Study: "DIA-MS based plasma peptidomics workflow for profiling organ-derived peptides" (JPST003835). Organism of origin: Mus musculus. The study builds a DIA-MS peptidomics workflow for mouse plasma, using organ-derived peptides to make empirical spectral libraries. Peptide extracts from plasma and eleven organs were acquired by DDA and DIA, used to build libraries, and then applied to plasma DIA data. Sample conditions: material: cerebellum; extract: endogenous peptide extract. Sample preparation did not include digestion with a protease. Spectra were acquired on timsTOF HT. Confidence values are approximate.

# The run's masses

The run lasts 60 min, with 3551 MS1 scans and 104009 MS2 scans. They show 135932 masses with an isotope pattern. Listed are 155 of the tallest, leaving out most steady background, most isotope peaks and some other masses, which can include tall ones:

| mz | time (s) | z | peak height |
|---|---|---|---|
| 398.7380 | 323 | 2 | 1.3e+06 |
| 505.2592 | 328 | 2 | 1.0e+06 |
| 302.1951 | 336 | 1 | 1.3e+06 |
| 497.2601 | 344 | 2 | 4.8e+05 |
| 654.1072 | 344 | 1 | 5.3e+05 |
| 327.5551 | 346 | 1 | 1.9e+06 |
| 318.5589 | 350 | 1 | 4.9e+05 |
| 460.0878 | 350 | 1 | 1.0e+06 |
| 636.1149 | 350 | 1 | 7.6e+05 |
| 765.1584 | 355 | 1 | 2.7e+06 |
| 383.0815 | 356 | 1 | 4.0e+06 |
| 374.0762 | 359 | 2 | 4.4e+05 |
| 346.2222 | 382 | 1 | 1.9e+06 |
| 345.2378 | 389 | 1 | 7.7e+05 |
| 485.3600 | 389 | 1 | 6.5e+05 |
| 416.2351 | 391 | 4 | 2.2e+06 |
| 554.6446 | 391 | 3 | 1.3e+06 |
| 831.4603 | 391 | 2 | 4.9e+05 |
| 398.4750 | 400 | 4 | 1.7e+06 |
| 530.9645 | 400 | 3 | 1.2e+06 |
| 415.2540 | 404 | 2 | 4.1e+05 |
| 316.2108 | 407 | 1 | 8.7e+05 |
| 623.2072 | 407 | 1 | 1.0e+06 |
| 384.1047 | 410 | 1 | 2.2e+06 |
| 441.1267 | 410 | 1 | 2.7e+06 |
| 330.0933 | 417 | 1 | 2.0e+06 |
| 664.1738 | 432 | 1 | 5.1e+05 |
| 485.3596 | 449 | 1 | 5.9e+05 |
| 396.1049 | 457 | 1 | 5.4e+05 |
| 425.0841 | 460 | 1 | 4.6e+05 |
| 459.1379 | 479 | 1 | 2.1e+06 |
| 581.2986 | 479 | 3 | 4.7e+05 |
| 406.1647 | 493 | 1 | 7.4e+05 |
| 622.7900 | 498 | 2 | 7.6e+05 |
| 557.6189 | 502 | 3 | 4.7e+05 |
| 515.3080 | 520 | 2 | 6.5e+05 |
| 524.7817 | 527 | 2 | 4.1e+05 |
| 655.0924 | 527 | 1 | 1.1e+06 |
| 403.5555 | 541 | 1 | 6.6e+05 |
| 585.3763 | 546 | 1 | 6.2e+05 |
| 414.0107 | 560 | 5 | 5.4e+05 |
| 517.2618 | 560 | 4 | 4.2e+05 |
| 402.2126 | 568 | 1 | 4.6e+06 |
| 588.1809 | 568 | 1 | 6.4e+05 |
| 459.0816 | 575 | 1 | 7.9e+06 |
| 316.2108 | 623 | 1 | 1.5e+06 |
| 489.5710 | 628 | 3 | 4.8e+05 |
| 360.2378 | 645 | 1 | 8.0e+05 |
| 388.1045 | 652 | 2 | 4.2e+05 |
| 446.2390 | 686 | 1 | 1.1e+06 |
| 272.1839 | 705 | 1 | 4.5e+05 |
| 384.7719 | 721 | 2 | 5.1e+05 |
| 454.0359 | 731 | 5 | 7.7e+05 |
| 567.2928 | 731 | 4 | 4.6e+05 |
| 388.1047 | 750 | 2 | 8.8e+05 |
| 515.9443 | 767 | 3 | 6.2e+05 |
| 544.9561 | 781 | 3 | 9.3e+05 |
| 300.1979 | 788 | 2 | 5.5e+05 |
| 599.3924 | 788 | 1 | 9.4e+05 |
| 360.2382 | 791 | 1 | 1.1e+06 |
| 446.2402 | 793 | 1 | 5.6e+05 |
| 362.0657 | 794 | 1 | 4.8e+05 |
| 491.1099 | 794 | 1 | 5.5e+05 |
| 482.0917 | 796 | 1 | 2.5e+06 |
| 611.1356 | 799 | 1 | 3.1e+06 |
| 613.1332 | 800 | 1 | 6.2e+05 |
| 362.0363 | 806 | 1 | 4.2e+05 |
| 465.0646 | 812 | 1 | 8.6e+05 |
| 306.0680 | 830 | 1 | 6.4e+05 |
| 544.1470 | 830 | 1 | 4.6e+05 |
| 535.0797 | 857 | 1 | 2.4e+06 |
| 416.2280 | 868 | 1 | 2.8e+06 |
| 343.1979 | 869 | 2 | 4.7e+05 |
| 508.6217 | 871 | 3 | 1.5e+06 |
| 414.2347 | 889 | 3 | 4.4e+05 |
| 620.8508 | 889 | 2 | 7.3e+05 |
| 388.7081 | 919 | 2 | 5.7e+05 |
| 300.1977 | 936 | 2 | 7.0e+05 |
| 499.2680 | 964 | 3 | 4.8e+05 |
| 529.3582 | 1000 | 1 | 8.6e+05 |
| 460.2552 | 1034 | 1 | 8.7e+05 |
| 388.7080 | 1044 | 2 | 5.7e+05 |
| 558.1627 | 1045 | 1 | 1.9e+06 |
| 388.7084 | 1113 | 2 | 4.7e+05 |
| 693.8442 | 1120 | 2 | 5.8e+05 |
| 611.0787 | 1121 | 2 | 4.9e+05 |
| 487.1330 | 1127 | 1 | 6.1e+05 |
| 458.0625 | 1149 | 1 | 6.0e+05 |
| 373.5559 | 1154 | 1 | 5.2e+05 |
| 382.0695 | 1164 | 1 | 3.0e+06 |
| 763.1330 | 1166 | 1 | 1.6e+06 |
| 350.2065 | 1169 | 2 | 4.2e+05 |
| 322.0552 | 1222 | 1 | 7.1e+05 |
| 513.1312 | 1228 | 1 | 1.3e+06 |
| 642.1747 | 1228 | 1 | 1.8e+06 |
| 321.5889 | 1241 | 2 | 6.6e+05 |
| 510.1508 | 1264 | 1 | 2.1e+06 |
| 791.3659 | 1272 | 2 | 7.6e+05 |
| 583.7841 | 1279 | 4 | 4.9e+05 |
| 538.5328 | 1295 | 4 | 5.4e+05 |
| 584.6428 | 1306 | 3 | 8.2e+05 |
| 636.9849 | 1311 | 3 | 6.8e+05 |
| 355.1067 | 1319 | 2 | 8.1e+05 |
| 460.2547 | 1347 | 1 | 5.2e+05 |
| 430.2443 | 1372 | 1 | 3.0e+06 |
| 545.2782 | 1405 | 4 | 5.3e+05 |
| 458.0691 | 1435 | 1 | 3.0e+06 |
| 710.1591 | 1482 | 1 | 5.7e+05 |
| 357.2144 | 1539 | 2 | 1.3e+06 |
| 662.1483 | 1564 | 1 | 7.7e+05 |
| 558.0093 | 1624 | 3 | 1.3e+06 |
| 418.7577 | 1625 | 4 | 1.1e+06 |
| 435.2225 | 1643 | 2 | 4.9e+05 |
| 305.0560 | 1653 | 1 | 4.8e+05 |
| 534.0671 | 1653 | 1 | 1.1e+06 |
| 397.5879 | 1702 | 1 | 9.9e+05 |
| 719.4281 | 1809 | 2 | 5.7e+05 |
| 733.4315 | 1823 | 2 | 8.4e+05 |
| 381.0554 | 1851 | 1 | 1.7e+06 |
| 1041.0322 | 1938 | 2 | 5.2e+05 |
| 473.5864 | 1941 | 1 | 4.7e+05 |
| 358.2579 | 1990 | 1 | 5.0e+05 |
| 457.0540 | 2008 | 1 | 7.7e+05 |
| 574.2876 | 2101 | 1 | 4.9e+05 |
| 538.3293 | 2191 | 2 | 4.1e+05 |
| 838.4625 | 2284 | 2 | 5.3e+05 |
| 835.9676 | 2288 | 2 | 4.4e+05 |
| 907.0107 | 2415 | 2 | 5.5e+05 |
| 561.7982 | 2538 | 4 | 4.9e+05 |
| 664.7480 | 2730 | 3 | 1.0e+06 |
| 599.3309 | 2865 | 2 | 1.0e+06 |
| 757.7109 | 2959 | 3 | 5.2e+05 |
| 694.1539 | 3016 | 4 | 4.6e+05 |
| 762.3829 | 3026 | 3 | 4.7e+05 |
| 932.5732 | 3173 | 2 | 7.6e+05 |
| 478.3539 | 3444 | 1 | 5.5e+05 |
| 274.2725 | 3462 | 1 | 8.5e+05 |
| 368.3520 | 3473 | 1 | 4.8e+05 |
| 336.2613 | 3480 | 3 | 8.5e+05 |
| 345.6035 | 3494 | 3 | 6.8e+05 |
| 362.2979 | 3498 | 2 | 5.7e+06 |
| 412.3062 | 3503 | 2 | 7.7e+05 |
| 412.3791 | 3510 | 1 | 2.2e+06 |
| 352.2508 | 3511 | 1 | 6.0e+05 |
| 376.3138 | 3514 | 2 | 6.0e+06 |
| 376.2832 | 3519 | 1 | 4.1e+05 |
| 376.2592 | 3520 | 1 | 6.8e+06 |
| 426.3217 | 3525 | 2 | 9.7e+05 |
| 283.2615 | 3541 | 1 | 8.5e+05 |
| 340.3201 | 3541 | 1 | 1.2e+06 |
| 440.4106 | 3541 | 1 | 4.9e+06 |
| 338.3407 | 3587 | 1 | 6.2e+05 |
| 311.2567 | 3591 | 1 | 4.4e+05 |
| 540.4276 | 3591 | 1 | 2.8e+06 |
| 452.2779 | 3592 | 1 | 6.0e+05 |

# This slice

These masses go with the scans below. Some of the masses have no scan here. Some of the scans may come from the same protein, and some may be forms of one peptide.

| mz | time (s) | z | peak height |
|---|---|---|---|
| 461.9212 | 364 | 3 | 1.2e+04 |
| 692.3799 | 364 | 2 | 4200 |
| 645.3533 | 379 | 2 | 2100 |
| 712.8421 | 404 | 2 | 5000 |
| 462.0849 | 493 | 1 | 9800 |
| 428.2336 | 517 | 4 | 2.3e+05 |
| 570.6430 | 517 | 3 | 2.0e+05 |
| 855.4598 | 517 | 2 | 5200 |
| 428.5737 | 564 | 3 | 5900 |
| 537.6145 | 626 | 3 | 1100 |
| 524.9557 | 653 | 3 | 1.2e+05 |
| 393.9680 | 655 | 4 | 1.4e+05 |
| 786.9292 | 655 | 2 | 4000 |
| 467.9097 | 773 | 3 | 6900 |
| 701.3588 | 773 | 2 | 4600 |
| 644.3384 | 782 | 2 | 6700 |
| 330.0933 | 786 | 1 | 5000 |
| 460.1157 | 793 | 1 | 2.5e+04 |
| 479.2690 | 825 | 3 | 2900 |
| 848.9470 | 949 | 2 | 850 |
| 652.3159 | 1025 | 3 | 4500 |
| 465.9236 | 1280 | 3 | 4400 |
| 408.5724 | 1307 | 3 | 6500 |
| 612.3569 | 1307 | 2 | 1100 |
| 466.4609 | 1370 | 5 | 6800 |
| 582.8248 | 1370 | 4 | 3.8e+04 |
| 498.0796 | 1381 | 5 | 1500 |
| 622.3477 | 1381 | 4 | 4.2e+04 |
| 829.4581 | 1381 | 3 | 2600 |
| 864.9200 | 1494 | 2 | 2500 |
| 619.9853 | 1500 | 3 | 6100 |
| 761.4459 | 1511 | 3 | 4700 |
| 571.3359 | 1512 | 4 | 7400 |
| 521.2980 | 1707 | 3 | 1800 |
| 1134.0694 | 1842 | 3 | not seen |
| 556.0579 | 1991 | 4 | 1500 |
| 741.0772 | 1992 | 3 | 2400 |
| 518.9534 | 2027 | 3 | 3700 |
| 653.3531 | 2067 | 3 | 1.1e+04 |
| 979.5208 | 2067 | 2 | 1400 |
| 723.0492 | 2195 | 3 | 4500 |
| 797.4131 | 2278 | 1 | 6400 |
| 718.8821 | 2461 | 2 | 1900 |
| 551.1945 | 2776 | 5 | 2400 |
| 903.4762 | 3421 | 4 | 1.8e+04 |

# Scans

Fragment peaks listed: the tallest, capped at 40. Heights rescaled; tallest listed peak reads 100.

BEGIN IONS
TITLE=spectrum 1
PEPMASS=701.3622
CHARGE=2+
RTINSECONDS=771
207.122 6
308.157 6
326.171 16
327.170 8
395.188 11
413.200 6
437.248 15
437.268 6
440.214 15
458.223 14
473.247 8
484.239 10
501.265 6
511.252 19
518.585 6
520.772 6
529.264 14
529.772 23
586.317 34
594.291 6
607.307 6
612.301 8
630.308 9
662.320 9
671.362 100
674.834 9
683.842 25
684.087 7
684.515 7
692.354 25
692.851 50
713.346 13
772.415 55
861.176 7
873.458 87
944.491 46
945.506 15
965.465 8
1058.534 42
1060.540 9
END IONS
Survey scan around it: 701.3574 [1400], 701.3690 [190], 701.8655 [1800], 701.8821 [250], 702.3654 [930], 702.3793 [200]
Identified fragments:
- 326.171: b3-H2O
- 437.248: y3
- 440.214: b4-H2O
- 458.223: b4
- 501.265: a5
- 511.252: b5-H2O
- 520.772: y9-H2O^2
- 529.264: b5
- 529.772: y9^2
- 586.317: y10^2
- 612.301: b6-H2O
- 630.308: b6
- 671.362: y5
- 692.354: prec-H2O^2
- 692.851: prec-NH3^2
- 713.346: b7-H2O
- 772.415: y6
- 873.458: y7
- 944.491: y8
- 965.465: b9
- 1058.534: y9
Likeliest peptide: ETLNATTPHYVR
Estimated probability: 99%
Source protein: Unconventional myosin-Va (Myo5a, Q99104) (or a close relative)

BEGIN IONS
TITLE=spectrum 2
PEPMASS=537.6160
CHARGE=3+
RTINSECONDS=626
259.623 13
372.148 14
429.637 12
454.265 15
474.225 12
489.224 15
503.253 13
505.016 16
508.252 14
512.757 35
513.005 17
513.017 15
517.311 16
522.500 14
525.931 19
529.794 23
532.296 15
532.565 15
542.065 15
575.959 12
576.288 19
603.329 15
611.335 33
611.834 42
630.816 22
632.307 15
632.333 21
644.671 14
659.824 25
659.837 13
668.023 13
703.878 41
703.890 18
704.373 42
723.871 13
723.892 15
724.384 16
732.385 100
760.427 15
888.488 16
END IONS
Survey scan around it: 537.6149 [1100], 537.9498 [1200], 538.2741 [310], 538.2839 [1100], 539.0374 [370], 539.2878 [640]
Identified fragments:
- 517.311: y4
- 529.794: y9^2
- 611.335: y10^2
- 611.834: y10^2 isotope
- 632.333: y5
- 703.878: y12^2
- 704.373: y12^2 isotope
- 723.871: b13-H2O^2
- 732.385: y13^2
- 760.427: y6
- 888.488: y7
Likeliest peptide: FGGQYGIQKDRVDK
Estimated probability: 99%
Source protein: Hematopoietic lineage cell-specific protein (Hcls1, P49710)

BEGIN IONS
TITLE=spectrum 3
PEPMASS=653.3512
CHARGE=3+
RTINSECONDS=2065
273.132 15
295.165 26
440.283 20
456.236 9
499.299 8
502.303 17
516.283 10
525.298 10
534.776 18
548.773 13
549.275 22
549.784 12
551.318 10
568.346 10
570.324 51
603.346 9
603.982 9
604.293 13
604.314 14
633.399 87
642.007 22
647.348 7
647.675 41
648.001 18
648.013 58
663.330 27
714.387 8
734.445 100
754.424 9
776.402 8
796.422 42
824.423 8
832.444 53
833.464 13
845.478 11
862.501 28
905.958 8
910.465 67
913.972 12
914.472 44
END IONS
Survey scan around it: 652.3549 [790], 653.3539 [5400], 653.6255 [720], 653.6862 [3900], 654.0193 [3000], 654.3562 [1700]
Identified fragments:
- 295.165: y2
- 440.283: int TPKI
- 502.303: int PKIY
- 516.283: y8-NH3^2
- 548.773: b10^2
- 570.324: b6
- 604.293: b11-NH3^2
- 633.399: y5
- 647.348: prec-H2O^3
- 647.675: prec-NH3^3
- 648.013: prec-NH3^3 isotope
- 663.330: b12^2
- 734.445: y6
- 796.422: b8
- 832.444: b15^2
- 845.478: y7-NH3
- 862.501: y7
- 910.465: b9
- 913.972: b16^2
Likeliest peptide: AGLKEAPENWQTPKIYL
Estimated probability: 99%
Source protein: Small ribosomal subunit protein mS38 (Aurkaip1, Q9DCJ7)

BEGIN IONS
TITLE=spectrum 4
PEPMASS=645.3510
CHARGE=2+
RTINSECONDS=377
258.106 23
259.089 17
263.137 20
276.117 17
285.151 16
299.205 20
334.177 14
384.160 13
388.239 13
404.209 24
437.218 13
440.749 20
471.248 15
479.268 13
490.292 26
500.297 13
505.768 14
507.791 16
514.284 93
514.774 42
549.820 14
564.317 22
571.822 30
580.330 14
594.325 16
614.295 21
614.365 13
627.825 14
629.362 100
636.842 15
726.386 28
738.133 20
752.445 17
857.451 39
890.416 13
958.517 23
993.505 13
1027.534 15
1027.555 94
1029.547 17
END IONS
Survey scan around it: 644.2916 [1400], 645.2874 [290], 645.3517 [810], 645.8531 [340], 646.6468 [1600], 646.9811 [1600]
Identified fragments:
- 258.106: y2-H2O
- 259.089: y2-NH3
- 263.137: b2
- 276.117: y2
- 334.177: b3
- 404.209: y3
- 505.768: y9-NH3^2
- 507.791: b9^2
- 514.284: y9^2
- 571.822: b10^2
- 629.362: y5
- 636.842: prec-NH3^2
- 726.386: y6-NH3
- 857.451: y7
- 1027.555: y9
Likeliest peptide: YVAVNNPKKQE
Estimated probability: 99%
Source protein: Dolichyl-diphosphooligosaccharide--protein glycosyltransferase subunit 4 (Ost4, Q99LX8)

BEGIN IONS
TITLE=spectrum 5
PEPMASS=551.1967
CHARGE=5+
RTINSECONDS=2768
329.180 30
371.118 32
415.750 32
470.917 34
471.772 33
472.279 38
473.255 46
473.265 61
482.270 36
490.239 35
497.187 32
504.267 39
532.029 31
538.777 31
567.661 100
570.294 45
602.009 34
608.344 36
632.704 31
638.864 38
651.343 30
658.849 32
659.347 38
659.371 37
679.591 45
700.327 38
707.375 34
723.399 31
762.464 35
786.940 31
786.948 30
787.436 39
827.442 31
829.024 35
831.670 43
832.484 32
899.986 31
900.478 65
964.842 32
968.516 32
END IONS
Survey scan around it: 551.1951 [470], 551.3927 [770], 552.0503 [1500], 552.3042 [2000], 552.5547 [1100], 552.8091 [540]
Identified fragments: nothing assigned
Likeliest peptide: no reliable match

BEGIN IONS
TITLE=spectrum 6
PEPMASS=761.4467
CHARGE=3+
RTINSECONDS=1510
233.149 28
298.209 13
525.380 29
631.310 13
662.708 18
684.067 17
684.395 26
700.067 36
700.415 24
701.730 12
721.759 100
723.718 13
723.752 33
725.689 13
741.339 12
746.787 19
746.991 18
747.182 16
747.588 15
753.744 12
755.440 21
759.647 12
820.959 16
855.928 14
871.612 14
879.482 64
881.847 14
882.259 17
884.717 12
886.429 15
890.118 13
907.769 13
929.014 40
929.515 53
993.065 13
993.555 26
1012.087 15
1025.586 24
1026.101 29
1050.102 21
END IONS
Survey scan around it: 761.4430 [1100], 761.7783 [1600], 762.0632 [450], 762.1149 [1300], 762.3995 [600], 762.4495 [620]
Identified fragments:
- 233.149: y2
- 298.209: b3
- 525.380: b5
- 684.395: b12^2
- 700.067: y19^3
- 723.752: y20^3
- 755.440: prec-H2O^3
- 879.482: y16^2
- 929.014: y17^2
- 929.515: y17^2 isotope
- 993.065: y18^2
- 1025.586: b19^2
Likeliest peptide: IALKVSQLQERTGRTAPTVIT
Estimated probability: 90%
Source protein: Phosphoglucomutase-1 (Pgm1, Q9D0F9)

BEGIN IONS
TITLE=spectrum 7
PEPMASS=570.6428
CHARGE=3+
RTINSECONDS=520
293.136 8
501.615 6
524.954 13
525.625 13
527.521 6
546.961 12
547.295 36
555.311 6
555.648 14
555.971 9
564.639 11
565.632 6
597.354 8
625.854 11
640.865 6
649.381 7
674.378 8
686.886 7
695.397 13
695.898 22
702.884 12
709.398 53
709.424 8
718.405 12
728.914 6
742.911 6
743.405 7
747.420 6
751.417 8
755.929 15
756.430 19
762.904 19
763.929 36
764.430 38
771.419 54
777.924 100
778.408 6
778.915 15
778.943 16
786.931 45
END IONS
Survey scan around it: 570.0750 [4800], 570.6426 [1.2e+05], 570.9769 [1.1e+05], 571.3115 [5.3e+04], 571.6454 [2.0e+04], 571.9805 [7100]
Identified fragments:
- 293.136: y2
- 546.961: y15^3
- 564.639: prec-H2O^3
- 597.354: b12^2
- 640.865: b13^2
- 649.381: b7
- 709.398: b14^2
- 762.904: y14-NH3^2
- 771.419: y14^2
- 777.924: b15^2
Likeliest peptide: APPGRVAFAAVRSHHH
Estimated probability: 90%
Source protein: Cerebellin-3 (Cbln3, Q9JHG0)

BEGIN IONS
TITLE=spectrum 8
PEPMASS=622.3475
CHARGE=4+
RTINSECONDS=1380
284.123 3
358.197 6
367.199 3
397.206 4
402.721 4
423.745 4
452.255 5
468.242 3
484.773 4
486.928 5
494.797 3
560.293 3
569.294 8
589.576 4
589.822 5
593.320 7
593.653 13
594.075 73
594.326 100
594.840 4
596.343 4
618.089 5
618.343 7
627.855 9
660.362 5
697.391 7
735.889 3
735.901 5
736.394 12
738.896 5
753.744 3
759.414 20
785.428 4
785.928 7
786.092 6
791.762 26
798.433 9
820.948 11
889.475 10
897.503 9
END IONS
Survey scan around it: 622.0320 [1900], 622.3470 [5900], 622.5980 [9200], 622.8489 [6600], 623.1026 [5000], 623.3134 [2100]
Identified fragments:
- 284.123: int PGE
- 397.206: b4
- 423.745: b8^2
- 468.242: int PGELA
- 484.773: y9^2
- 569.294: y5
- 593.320: y17^3
- 593.653: y17^3 isotope
- 594.075: y23^4
- 594.326: y23^4 isotope
- 596.343: int PGELAK
- 618.089: prec-NH3^4
- 618.343: prec-NH3^4 isotope
- 627.855: y12^2
- 697.391: y6
- 735.889: y14^2
- 759.414: y22^3
- 785.428: y15^2
- 785.928: y15^2 isotope
- 791.762: y23^3
- 798.433: y7
- 820.948: y16^2
- 889.475: y17^2
- 897.503: y8
Likeliest peptide: LPGELAKHAVSEGTKAVTKYTSAK
Estimated probability: 99%
Source protein: Histone H2B type 1-K (H2bc12, Q8CGP1) (or a close relative)

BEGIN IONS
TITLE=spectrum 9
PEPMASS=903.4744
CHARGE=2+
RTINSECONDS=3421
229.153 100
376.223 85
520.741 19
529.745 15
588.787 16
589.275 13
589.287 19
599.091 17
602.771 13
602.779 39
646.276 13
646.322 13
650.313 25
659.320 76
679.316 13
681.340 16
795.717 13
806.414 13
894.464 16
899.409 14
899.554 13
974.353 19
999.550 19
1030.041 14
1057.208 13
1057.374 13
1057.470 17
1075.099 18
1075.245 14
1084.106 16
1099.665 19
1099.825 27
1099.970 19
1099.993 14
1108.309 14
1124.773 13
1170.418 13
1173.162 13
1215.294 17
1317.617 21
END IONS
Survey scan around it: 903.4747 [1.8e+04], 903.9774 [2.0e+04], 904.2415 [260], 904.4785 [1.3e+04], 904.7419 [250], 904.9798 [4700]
Identified fragments:
- 229.153: y2
- 376.223: y3
- 602.771: b11^2
- 650.313: b12-H2O^2
- 659.320: b12^2
- 679.316: b6
- 894.464: prec-H2O^2
- 1057.470: b10
- 1317.617: b12
Likeliest peptide: GGWKYSSFSGFLIFPL
Estimated probability: 90%
Source protein: Cerebellin-3 (Cbln3, Q9JHG0)

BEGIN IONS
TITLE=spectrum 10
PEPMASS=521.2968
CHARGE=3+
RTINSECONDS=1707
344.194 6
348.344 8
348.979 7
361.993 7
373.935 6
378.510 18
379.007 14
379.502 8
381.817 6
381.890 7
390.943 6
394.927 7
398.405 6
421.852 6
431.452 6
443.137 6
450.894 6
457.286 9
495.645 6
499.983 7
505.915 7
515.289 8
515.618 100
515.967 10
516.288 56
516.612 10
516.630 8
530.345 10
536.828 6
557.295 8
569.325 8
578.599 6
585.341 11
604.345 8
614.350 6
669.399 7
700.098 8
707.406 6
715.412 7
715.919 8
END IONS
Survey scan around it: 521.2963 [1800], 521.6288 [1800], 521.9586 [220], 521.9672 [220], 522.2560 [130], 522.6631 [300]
Identified fragments:
- 344.194: b3
- 457.286: b4
- 515.289: prec-H2O^3
- 515.618: prec-NH3^3
- 530.345: int FLIR
- 604.345: b5
- 715.412: b12^2
- 715.919: b12^2 isotope
Likeliest peptide: TKNLFLIRVNTEN
Estimated probability: 85%
Source protein: NudC domain-containing protein 1 (Nudcd1, Q6PIP5)

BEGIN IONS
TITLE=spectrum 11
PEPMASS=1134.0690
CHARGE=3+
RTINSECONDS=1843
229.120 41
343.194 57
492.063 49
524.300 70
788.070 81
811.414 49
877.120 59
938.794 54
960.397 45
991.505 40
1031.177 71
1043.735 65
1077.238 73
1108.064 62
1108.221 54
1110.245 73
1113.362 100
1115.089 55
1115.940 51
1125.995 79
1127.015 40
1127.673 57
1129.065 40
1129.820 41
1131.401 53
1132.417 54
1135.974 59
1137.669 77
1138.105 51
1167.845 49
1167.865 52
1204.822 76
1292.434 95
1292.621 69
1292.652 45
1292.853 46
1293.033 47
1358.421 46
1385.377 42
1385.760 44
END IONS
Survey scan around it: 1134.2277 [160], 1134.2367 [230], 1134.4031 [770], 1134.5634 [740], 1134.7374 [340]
Identified fragments: nothing assigned
Likeliest peptide: unassigned

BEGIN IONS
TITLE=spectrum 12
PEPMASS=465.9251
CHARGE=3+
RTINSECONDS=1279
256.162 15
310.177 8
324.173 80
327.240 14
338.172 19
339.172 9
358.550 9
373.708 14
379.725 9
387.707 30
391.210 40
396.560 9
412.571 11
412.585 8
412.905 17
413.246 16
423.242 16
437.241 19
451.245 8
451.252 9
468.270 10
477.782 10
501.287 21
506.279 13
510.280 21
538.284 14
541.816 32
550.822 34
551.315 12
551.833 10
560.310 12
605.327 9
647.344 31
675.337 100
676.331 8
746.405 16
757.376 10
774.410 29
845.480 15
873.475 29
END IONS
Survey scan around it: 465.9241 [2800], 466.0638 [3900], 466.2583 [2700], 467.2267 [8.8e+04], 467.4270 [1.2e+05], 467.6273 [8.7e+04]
Identified fragments:
- 327.240: int VVK
- 338.172: b5^2
- 387.707: b6^2
- 391.210: b3
- 437.241: b7^2
- 451.245: int FRF
- 501.287: b8^2
- 541.816: b9-H2O^2
- 550.822: b9^2
- 605.327: y5-NH3
- 647.344: a5
- 675.337: b5
- 757.376: b6-NH3
- 774.410: b6
- 845.480: a7
- 873.475: b7
Likeliest peptide: SFRFHVVKVYN
Estimated probability: 99%
Source protein: Cerebellin-3 (Cbln3, Q9JHG0)

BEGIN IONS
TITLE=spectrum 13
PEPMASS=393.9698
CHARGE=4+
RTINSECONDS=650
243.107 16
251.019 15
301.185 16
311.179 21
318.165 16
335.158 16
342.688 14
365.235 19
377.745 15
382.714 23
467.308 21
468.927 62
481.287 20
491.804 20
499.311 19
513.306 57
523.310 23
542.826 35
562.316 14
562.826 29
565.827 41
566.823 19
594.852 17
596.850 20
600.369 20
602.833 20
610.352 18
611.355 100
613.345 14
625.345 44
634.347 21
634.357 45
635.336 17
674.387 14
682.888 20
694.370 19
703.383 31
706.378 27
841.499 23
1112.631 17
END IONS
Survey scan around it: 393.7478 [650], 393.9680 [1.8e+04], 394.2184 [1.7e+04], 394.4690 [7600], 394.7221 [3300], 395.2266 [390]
Identified fragments:
- 468.927: y13^3
- 635.336: y5
- 694.370: y13-NH3^2
- 706.378: y6
Likeliest peptide: APPGRVAFAAVRSHH
Estimated probability: 60%
Source protein: Cerebellin-3 (Cbln3, Q9JHG0), if the peptide is right

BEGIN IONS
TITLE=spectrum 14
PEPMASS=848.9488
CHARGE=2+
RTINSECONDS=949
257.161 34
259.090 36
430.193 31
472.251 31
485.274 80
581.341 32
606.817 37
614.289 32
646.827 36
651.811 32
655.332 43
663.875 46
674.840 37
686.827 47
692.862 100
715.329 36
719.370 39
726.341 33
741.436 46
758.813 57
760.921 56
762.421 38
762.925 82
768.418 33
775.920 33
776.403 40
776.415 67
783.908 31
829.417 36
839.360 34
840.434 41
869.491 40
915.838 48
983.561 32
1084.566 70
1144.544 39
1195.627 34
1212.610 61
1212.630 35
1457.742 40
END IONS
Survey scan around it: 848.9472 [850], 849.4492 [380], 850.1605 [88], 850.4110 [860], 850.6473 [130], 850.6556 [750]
Identified fragments:
- 485.274: y4
- 606.817: b10^2
- 646.827: b11-NH3^2
- 715.329: b6
- 719.370: b12^2
- 741.436: y6
- 775.920: b13^2
- 840.434: prec-NH3^2
- 869.491: y7
- 1084.566: b9
- 1212.630: b10
Likeliest peptide: LQEESQLQKQPQLQ
Estimated probability: 99%
Source protein: Hydroxysteroid dehydrogenase-like protein 2 (Hsdl2, Q2TPA8)

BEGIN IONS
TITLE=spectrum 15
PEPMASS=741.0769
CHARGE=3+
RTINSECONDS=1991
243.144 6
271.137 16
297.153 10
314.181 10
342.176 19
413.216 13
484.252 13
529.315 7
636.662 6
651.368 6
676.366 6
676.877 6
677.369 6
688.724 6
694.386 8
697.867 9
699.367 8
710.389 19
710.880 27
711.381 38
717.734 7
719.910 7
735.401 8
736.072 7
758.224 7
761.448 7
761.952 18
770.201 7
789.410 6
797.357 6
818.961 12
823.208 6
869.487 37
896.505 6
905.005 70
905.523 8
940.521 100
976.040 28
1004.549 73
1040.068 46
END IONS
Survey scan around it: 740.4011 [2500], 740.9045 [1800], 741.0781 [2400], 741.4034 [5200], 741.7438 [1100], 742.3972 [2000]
Identified fragments:
- 243.144: a4
- 271.137: b4
- 314.181: a5
- 342.176: b5
- 413.216: b6
- 484.252: b7
- 735.401: prec-NH3^3
- 761.448: y13^2
- 818.961: y14^2
- 869.487: y15^2
- 905.005: y16^2
- 940.521: y17^2
- 976.040: y18^2
- 1004.549: y19^2
- 1040.068: y20^2
Likeliest peptide: AAAGAAATDLEVVRGKRSALFF
Estimated probability: 90%
Source protein: GPI-anchor transamidase component PIGS (Pigs, Q6PD26)

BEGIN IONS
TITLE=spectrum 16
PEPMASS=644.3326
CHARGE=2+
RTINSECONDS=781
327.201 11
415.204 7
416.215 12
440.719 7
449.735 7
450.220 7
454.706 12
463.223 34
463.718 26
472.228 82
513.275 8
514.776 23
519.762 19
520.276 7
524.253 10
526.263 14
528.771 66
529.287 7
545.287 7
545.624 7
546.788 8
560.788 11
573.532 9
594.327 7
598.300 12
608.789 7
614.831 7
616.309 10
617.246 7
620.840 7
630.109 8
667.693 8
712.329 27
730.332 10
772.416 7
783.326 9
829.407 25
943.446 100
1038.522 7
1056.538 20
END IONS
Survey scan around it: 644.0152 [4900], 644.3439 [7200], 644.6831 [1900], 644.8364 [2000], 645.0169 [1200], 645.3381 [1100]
Identified fragments:
- 327.201: y3-H2O
- 415.204: b8^2
- 416.215: b4
- 463.223: b9-H2O^2
- 463.718: b9-NH3^2
- 472.228: b9^2
- 519.762: b10-H2O^2
- 526.263: b5-H2O
- 528.771: b10^2
- 712.329: b7-H2O
- 730.332: b7
- 829.407: b8
- 943.446: b9
- 1038.522: b10-H2O
- 1056.538: b10
Likeliest peptide: EASKQADVNLVN
Estimated probability: 90%
Source protein: D-3-phosphoglycerate dehydrogenase (Phgdh, Q61753)

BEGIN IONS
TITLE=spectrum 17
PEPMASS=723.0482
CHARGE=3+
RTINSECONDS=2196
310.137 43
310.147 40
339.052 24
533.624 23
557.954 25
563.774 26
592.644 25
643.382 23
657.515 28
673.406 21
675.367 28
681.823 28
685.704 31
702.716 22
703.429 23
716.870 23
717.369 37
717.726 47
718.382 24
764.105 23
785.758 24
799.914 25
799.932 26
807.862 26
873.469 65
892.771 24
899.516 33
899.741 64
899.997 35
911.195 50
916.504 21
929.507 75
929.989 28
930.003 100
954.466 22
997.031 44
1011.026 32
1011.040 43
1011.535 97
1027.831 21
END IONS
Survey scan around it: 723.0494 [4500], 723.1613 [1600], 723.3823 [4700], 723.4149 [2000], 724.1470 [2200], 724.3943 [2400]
Identified fragments: nothing assigned
Likeliest peptide: no peptide assigned

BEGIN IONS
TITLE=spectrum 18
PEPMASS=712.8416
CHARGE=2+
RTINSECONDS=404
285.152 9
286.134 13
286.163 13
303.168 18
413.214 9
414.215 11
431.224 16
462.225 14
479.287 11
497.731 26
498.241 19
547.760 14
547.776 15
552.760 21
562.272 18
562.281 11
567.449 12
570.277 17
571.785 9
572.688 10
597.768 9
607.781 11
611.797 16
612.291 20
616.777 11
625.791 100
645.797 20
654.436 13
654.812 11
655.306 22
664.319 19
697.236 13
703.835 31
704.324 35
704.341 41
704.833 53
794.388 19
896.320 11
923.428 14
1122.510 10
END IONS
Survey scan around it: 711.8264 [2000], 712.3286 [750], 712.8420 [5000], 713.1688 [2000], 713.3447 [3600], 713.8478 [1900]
Identified fragments:
- 286.134: y3-NH3
- 303.168: y3
- 413.214: y4-H2O
- 431.224: y4
- 497.731: b9^2
- 552.760: b10-H2O^2
- 616.777: b11-H2O^2
- 625.791: b11^2
- 645.797: b12-NH3^2
- 655.306: y12-H2O^2
- 664.319: y12^2
- 703.835: prec-H2O^2
- 704.324: prec-NH3^2
- 704.341: prec-H2O^2 isotope
- 794.388: b7
- 923.428: b8
- 1122.510: b10
Likeliest peptide: PPRQGEEEAQQGV
Estimated probability: 99%
Source protein: Small ribosomal subunit protein mS38 (Aurkaip1, Q9DCJ7)

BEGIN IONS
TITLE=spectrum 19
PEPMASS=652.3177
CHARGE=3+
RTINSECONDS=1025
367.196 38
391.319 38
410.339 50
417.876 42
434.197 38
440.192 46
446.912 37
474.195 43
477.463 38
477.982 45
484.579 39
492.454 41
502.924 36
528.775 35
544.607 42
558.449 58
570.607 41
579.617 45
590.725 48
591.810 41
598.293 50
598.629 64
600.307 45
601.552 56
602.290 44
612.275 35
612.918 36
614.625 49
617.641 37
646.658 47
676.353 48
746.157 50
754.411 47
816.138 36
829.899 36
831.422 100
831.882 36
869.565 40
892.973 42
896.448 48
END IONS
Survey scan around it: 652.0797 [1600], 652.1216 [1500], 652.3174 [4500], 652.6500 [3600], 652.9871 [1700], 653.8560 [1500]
Identified fragments: nothing assigned
Likeliest peptide: not identified

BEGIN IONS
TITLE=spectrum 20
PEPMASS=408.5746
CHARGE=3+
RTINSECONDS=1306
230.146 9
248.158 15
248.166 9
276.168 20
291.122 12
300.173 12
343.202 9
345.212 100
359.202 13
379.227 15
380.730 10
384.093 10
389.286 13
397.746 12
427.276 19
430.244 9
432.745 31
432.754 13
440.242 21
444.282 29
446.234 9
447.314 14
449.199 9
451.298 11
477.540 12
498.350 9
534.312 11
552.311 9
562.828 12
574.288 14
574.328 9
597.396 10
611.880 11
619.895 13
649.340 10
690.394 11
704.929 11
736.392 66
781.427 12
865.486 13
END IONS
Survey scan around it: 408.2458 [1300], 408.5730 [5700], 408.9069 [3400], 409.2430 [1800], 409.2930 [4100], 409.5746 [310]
Identified fragments:
- 230.146: y2-H2O
- 248.158: y2
- 345.212: y3
- 432.745: y7^2
- 444.282: y4
- 562.828: y9^2
- 736.392: y6
Likeliest peptide: VIFKYEVPTK
Estimated probability: 99%
Source protein: 4'-phosphopantetheine phosphatase (Pank4, Q80YV4)

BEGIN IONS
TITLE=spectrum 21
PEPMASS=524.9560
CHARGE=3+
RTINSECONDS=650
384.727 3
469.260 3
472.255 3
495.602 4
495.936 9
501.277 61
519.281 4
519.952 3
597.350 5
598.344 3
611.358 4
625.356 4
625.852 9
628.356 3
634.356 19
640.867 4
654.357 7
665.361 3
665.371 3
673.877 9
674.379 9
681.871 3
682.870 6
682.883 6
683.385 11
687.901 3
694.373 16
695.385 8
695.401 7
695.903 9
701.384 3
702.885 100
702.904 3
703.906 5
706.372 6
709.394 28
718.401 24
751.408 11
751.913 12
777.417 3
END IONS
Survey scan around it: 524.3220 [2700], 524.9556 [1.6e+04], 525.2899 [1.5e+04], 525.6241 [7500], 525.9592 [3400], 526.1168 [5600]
Against scan 7, this peptide measures about 137.06 Da lighter. The peaks in common include that scan's b12^2, b13^2 and b14^2. Shifted by that mass, divided by the ion's charge: that scan's y14^2 to 702.885 (y13^2 here), y15^3 to 501.277 (y14^3 here).
Identified fragments:
- 501.277: y14^3
- 519.281: prec-NH3^3
- 597.350: b12^2
- 625.852: y11^2
- 628.356: int PGRVAF
- 640.867: b13^2
- 654.357: y12^2
- 694.373: y13-NH3^2
- 702.885: y13^2
- 706.372: y6
- 709.394: b14^2
- 751.408: y14^2
- 751.913: y14^2 isotope
- 777.417: y7
Likeliest peptide: APPGRVAFAAVRSHH
Estimated probability: 99%
Source protein: Cerebellin-3 (Cbln3, Q9JHG0)

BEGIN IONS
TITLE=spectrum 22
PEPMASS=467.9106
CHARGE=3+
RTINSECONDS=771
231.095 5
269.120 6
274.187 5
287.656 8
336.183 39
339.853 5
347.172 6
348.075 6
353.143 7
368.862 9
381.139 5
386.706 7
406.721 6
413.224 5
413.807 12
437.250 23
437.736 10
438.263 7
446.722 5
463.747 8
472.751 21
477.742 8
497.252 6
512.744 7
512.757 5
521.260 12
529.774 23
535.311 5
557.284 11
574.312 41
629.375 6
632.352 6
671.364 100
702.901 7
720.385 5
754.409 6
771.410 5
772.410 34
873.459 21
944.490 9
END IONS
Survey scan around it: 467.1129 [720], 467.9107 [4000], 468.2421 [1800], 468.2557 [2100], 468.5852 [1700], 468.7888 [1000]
Same neutral mass as scan 1, at another charge and at about the same time. Recurring here: that scan's y3, y5, y6, y7, y8 and y9^2.
Identified fragments:
- 231.095: b2
- 274.187: y2
- 287.656: y4^2
- 336.183: y5^2
- 386.706: y6^2
- 437.250: y3
- 463.747: y8-H2O^2
- 472.751: y8^2
- 497.252: int PHYV
- 521.260: y9-NH3^2
- 529.774: y9^2
- 557.284: y4-NH3
- 574.312: y4
- 671.364: y5
- 754.409: y6-H2O
- 772.410: y6
- 873.459: y7
- 944.490: y8
Likeliest peptide: ETLNATTPHYVR
Estimated probability: 99%
Source protein: Unconventional myosin-Va (Myo5a, Q99104) (or a close relative)

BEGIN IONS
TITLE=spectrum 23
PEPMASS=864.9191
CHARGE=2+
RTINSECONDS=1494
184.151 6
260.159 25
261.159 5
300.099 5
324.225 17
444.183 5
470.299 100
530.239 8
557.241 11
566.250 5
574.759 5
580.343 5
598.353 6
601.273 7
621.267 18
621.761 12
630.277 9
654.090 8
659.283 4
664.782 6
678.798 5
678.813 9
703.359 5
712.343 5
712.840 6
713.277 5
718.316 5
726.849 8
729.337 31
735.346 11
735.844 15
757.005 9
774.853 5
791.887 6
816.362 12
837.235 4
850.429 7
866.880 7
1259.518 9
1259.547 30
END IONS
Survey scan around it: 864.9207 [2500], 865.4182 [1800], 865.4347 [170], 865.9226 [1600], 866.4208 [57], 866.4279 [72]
Identified fragments:
- 260.159: y2
- 470.299: y4
- 530.239: b4
- 557.241: b11-H2O^2
- 566.250: b11^2
- 598.353: y5
- 601.273: b5
- 621.267: b12-H2O^2
- 621.761: b12-NH3^2
- 630.277: b12^2
- 678.798: b13^2
- 729.337: b6
- 735.346: b14^2
- 735.844: b14^2 isotope
- 791.887: b15^2
- 816.362: b7
- 1259.547: b12
Likeliest peptide: [Acetyl]-MEARAQSGNGSQPLLQ
Estimated probability: 99%
Source protein: Protein sprouty homolog 2 (Spry2, Q9QXV8)

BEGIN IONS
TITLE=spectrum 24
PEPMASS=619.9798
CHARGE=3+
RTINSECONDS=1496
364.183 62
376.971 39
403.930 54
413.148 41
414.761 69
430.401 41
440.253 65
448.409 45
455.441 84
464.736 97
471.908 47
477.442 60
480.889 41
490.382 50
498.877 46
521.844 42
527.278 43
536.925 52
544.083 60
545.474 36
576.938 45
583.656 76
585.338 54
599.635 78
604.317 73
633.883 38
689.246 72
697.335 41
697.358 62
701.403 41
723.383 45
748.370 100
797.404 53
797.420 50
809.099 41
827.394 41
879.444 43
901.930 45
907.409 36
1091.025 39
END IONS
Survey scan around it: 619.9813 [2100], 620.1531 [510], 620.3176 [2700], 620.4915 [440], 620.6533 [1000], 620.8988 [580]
Identified fragments:
- 364.183: b3
- 697.358: y11^2
- 797.404: y13^2
Likeliest peptide: TYVTKELQAEIRYED
Estimated probability: 45%
Source protein: Protein C19orf12 homolog (Q8WUR0), if the peptide is right

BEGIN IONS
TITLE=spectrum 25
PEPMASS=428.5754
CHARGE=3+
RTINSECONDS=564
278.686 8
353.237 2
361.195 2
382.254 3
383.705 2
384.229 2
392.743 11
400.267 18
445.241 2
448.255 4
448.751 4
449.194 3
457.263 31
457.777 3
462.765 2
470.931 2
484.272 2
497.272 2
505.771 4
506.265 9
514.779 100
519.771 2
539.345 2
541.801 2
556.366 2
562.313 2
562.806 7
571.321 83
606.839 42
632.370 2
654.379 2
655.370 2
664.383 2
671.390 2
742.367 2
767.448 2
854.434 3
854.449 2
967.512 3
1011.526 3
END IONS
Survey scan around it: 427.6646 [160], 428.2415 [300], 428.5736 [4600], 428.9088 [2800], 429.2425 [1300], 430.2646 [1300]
Identified fragments:
- 278.686: y4^2
- 382.254: y3-H2O
- 384.229: y6-NH3^2
- 392.743: y6^2
- 400.267: y3
- 448.255: y7-H2O^2
- 448.751: y7-NH3^2
- 457.263: y7^2
- 505.771: y8-H2O^2
- 506.265: y8-NH3^2
- 514.779: y8^2
- 539.345: y4-NH3
- 556.366: y4
- 562.313: y9-H2O^2
- 562.806: y9-NH3^2
- 571.321: y9^2
- 606.839: y10^2
- 671.390: y5
- 767.448: y6-NH3
- 1011.526: y8-NH3
Likeliest peptide: AAIDEIDRPKR
Estimated probability: 99%
Source protein: Syndetin (Vps50, Q8CI71)

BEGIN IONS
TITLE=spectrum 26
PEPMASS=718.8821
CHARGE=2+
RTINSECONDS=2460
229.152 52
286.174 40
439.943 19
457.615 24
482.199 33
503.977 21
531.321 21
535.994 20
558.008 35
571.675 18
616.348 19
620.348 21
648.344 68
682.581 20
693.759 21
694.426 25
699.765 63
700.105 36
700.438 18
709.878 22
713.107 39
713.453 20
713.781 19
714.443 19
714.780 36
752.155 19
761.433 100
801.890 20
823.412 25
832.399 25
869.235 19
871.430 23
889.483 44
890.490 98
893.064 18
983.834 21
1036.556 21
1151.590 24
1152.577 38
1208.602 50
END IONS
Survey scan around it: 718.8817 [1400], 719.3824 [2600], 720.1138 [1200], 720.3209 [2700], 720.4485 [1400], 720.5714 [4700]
Identified fragments:
- 229.152: y2
- 286.174: y3
- 620.348: a6
- 648.344: b6
- 709.878: prec-H2O^2
- 761.433: b7
- 889.483: b8
- 1036.556: b9
- 1151.590: b10
- 1208.602: b11
Likeliest peptide: TGRYGILQFDGPL
Estimated probability: 99%
Source protein: Damage-control phosphatase ARMT1 (Armt1, A6H630)

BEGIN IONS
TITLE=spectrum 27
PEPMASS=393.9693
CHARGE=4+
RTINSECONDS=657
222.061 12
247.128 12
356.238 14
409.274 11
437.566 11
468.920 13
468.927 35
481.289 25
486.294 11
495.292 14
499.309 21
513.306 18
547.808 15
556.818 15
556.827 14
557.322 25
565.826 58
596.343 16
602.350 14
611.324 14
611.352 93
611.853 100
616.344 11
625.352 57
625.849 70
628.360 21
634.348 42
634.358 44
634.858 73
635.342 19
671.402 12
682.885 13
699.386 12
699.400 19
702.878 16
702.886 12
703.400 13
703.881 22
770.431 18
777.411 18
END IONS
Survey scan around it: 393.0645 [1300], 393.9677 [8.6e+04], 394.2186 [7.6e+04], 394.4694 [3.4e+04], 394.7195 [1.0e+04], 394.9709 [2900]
Same neutral mass as scan 21, at another charge and at about the same time. Recurring here: scan 21's y7, y11^2 and y13^2.
Identified fragments:
- 468.927: y13^3
- 625.849: y11^2
- 635.342: y5
- 702.886: y13^2
- 777.411: y7
Likeliest peptide: APPGRVAFAAVRSHH
Estimated probability: 90%
Source protein: Cerebellin-3 (Cbln3, Q9JHG0)

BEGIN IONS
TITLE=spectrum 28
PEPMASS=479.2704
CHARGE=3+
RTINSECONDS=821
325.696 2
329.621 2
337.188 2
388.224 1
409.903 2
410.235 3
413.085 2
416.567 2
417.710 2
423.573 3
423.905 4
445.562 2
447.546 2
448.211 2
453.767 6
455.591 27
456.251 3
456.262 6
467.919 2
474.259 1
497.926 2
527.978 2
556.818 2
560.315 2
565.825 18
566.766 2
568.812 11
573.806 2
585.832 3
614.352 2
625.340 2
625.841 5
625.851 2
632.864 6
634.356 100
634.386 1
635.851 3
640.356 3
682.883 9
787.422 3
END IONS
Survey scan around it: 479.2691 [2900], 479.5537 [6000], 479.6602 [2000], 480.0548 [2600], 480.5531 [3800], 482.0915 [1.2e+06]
Compared with scan 21, the neutral mass is about 137.06 Da lighter. Shifted by that mass, divided by the ion's charge: that scan's y7 to 640.356 (y6 here), y12^2 to 585.832 (y11^2 here), y13^2 to 634.356 (y12^2 here), y14^2 to 682.883 (y13^2 here), y14^3 to 455.591 (y13^3 here).
Identified fragments:
- 455.591: y13^3
- 585.832: y11^2
- 625.841: y12-NH3^2
- 634.356: y12^2
- 640.356: y6
- 682.883: y13^2
- 787.422: y7
Likeliest peptide: APPGRVAFAAVRSH
Estimated probability: 90%
Source protein: Cerebellin-3 (Cbln3, Q9JHG0)

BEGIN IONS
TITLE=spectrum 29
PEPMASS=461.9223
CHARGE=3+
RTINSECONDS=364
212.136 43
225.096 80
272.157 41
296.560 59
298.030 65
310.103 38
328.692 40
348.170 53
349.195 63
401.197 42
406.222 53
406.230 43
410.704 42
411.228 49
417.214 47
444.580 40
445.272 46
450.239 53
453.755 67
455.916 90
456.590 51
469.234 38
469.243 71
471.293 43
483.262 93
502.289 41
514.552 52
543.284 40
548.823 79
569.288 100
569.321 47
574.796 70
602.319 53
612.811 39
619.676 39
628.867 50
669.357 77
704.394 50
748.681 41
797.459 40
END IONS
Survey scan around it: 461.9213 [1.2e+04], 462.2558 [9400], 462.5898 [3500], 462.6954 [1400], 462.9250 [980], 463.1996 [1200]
Identified fragments:
- 349.195: y6^2
- 406.230: y4
- 455.916: prec-H2O^3
- 469.243: b5-H2O
- 548.823: y10^2
- 569.288: y5
- 574.796: b11-H2O^2
- 669.357: b7-H2O
- 797.459: b8-H2O
Likeliest peptide: EGTKAVTKYTSAK
Estimated probability: 90%
Source protein: Histone H2B type 1-K (H2bc12, Q8CGP1) (or a close relative)

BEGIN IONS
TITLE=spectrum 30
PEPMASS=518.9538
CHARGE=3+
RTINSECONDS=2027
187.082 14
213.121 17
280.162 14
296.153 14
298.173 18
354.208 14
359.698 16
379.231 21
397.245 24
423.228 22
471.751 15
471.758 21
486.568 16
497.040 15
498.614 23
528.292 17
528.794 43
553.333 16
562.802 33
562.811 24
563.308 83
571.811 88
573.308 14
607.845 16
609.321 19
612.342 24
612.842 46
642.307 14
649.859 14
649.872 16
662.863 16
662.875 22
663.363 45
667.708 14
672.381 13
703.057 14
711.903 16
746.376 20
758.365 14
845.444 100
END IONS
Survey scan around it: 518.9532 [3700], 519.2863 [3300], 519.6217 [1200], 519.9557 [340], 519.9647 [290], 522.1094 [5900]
Identified fragments:
- 213.121: y2
- 296.153: b6-H2O^2
- 298.173: int PLS
- 397.245: int VPLS
- 423.228: b8^2
- 471.751: b9^2
- 528.292: b10^2
- 562.802: b11-H2O^2
- 571.811: b11^2
- 609.321: b6
- 612.342: b12-H2O^2
- 662.863: b13-H2O^2
- 746.376: b7
- 845.444: b8
Likeliest peptide: VGLAHMHVPLSVTPP
Estimated probability: 99%
Source protein: Arylsulfatase G (Arsg, Q3TYD4)

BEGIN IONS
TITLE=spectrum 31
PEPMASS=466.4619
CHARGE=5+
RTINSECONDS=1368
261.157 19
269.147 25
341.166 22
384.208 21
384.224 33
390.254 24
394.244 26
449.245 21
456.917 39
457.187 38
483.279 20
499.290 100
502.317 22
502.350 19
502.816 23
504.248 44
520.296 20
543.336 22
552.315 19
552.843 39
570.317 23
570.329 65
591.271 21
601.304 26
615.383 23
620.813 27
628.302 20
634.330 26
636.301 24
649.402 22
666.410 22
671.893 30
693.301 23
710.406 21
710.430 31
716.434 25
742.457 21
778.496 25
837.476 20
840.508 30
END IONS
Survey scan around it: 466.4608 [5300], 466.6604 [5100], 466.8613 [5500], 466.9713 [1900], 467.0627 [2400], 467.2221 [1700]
Identified fragments:
- 261.157: y2
- 499.290: b5
- 502.317: y8^2
- 502.816: y8^2 isotope
- 552.315: b6-H2O
- 552.843: y9^2
- 570.329: b6
- 778.496: y6
Likeliest peptide: AGLKEAPENWQTPKIYLKNK
Estimated probability: 90%
Source protein: Small ribosomal subunit protein mS38 (Aurkaip1, Q9DCJ7)

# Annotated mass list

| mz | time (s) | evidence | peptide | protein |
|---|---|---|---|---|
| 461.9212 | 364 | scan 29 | EGTKAVTKYTSAK | H2bc12 (or a close relative) |
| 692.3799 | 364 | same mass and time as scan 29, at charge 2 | EGTKAVTKYTSAK | H2bc12 (or a close relative) |
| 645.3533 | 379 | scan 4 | YVAVNNPKKQE | Ost4 |
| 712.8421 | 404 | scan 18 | PPRQGEEEAQQGV | Aurkaip1 |
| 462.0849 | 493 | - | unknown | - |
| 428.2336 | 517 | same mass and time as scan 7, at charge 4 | APPGRVAFAAVRSHHH | Cbln3 |
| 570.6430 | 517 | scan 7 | APPGRVAFAAVRSHHH | Cbln3 |
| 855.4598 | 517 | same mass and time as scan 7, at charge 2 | APPGRVAFAAVRSHHH | Cbln3 |
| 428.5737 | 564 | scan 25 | AAIDEIDRPKR | Vps50 |
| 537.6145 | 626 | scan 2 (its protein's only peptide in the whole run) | FGGQYGIQKDRVDK | Hcls1 (rests on one peptide) |
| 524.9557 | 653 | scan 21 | APPGRVAFAAVRSHH | Cbln3 |
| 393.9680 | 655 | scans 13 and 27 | APPGRVAFAAVRSHH | Cbln3 |
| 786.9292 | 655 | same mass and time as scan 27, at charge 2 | APPGRVAFAAVRSHH | Cbln3 |
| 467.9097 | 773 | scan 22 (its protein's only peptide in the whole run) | ETLNATTPHYVR | Myo5a (or a close relative) (rests on one peptide) |
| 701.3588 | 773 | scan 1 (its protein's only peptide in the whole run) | ETLNATTPHYVR | Myo5a (or a close relative) (rests on one peptide) |
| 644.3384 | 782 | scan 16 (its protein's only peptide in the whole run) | EASKQADVNLVN | Phgdh (rests on one peptide) |
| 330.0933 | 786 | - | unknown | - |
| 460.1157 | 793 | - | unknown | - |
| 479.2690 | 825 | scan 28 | APPGRVAFAAVRSH | Cbln3 |
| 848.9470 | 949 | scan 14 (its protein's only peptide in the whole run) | LQEESQLQKQPQLQ | Hsdl2 (rests on one peptide) |
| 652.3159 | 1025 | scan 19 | unknown | - |
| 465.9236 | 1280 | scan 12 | SFRFHVVKVYN | Cbln3 |
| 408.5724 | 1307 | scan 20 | VIFKYEVPTK | Pank4 |
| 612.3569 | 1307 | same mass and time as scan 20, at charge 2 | VIFKYEVPTK | Pank4 |
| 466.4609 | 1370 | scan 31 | AGLKEAPENWQTPKIYLKNK | Aurkaip1 |
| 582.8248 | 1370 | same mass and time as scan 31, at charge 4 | AGLKEAPENWQTPKIYLKNK | Aurkaip1 |
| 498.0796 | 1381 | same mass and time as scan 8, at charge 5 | LPGELAKHAVSEGTKAVTKYTSAK | H2bc12 (or a close relative) |
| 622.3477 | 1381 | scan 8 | LPGELAKHAVSEGTKAVTKYTSAK | H2bc12 (or a close relative) |
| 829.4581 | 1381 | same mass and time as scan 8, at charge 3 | LPGELAKHAVSEGTKAVTKYTSAK | H2bc12 (or a close relative) |
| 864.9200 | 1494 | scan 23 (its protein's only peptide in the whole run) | [Acetyl]-MEARAQSGNGSQPLLQ | Spry2 (rests on one peptide) |
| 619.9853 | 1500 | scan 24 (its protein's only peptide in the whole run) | TYVTKELQAEIRYED (only a guess) | Protein C19orf12 homolog (Q8WUR0), if the peptide is right (rests on one peptide) |
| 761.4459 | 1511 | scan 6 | IALKVSQLQERTGRTAPTVIT | Pgm1 |
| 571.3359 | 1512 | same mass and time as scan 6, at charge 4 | IALKVSQLQERTGRTAPTVIT | Pgm1 |
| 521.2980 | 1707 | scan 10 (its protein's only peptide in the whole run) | TKNLFLIRVNTEN | Nudcd1 (rests on one peptide) |
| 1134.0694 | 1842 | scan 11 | unknown | - |
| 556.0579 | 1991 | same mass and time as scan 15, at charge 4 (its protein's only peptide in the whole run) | AAAGAAATDLEVVRGKRSALFF | Pigs (rests on one peptide) |
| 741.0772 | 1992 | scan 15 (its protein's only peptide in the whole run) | AAAGAAATDLEVVRGKRSALFF | Pigs (rests on one peptide) |
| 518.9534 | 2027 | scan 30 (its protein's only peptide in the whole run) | VGLAHMHVPLSVTPP | Arsg (rests on one peptide) |
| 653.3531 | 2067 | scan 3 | AGLKEAPENWQTPKIYL | Aurkaip1 |
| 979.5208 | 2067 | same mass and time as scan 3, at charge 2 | AGLKEAPENWQTPKIYL | Aurkaip1 |
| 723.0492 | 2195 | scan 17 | unknown | - |
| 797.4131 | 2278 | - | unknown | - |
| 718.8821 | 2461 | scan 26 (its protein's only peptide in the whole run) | TGRYGILQFDGPL | Armt1 (rests on one peptide) |
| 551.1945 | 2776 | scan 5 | unknown | - |
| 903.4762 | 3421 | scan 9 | GGWKYSSFSGFLIFPL | Cbln3 |

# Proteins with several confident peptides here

- Scans 3, 18 and 31: 3 peptides of Small ribosomal subunit protein mS38 (Aurkaip1, Q9DCJ7). These scans cover residues 105-117 and 181-200 of its 200 residues.
- Scans 7, 9, 12, 21, 27 and 28: 5 peptides of Cerebellin-3 (Cbln3, Q9JHG0). These scans cover residues 59-74, 117-127 and 182-197 of its 197 residues. Scan 13 may belong here too.
- Scans 8 and 29: 2 peptides of Histone H2B type 1-K (H2bc12, Q8CGP1). These scans cover residues 103-126 of its 126 residues. Each could also come from a close relative.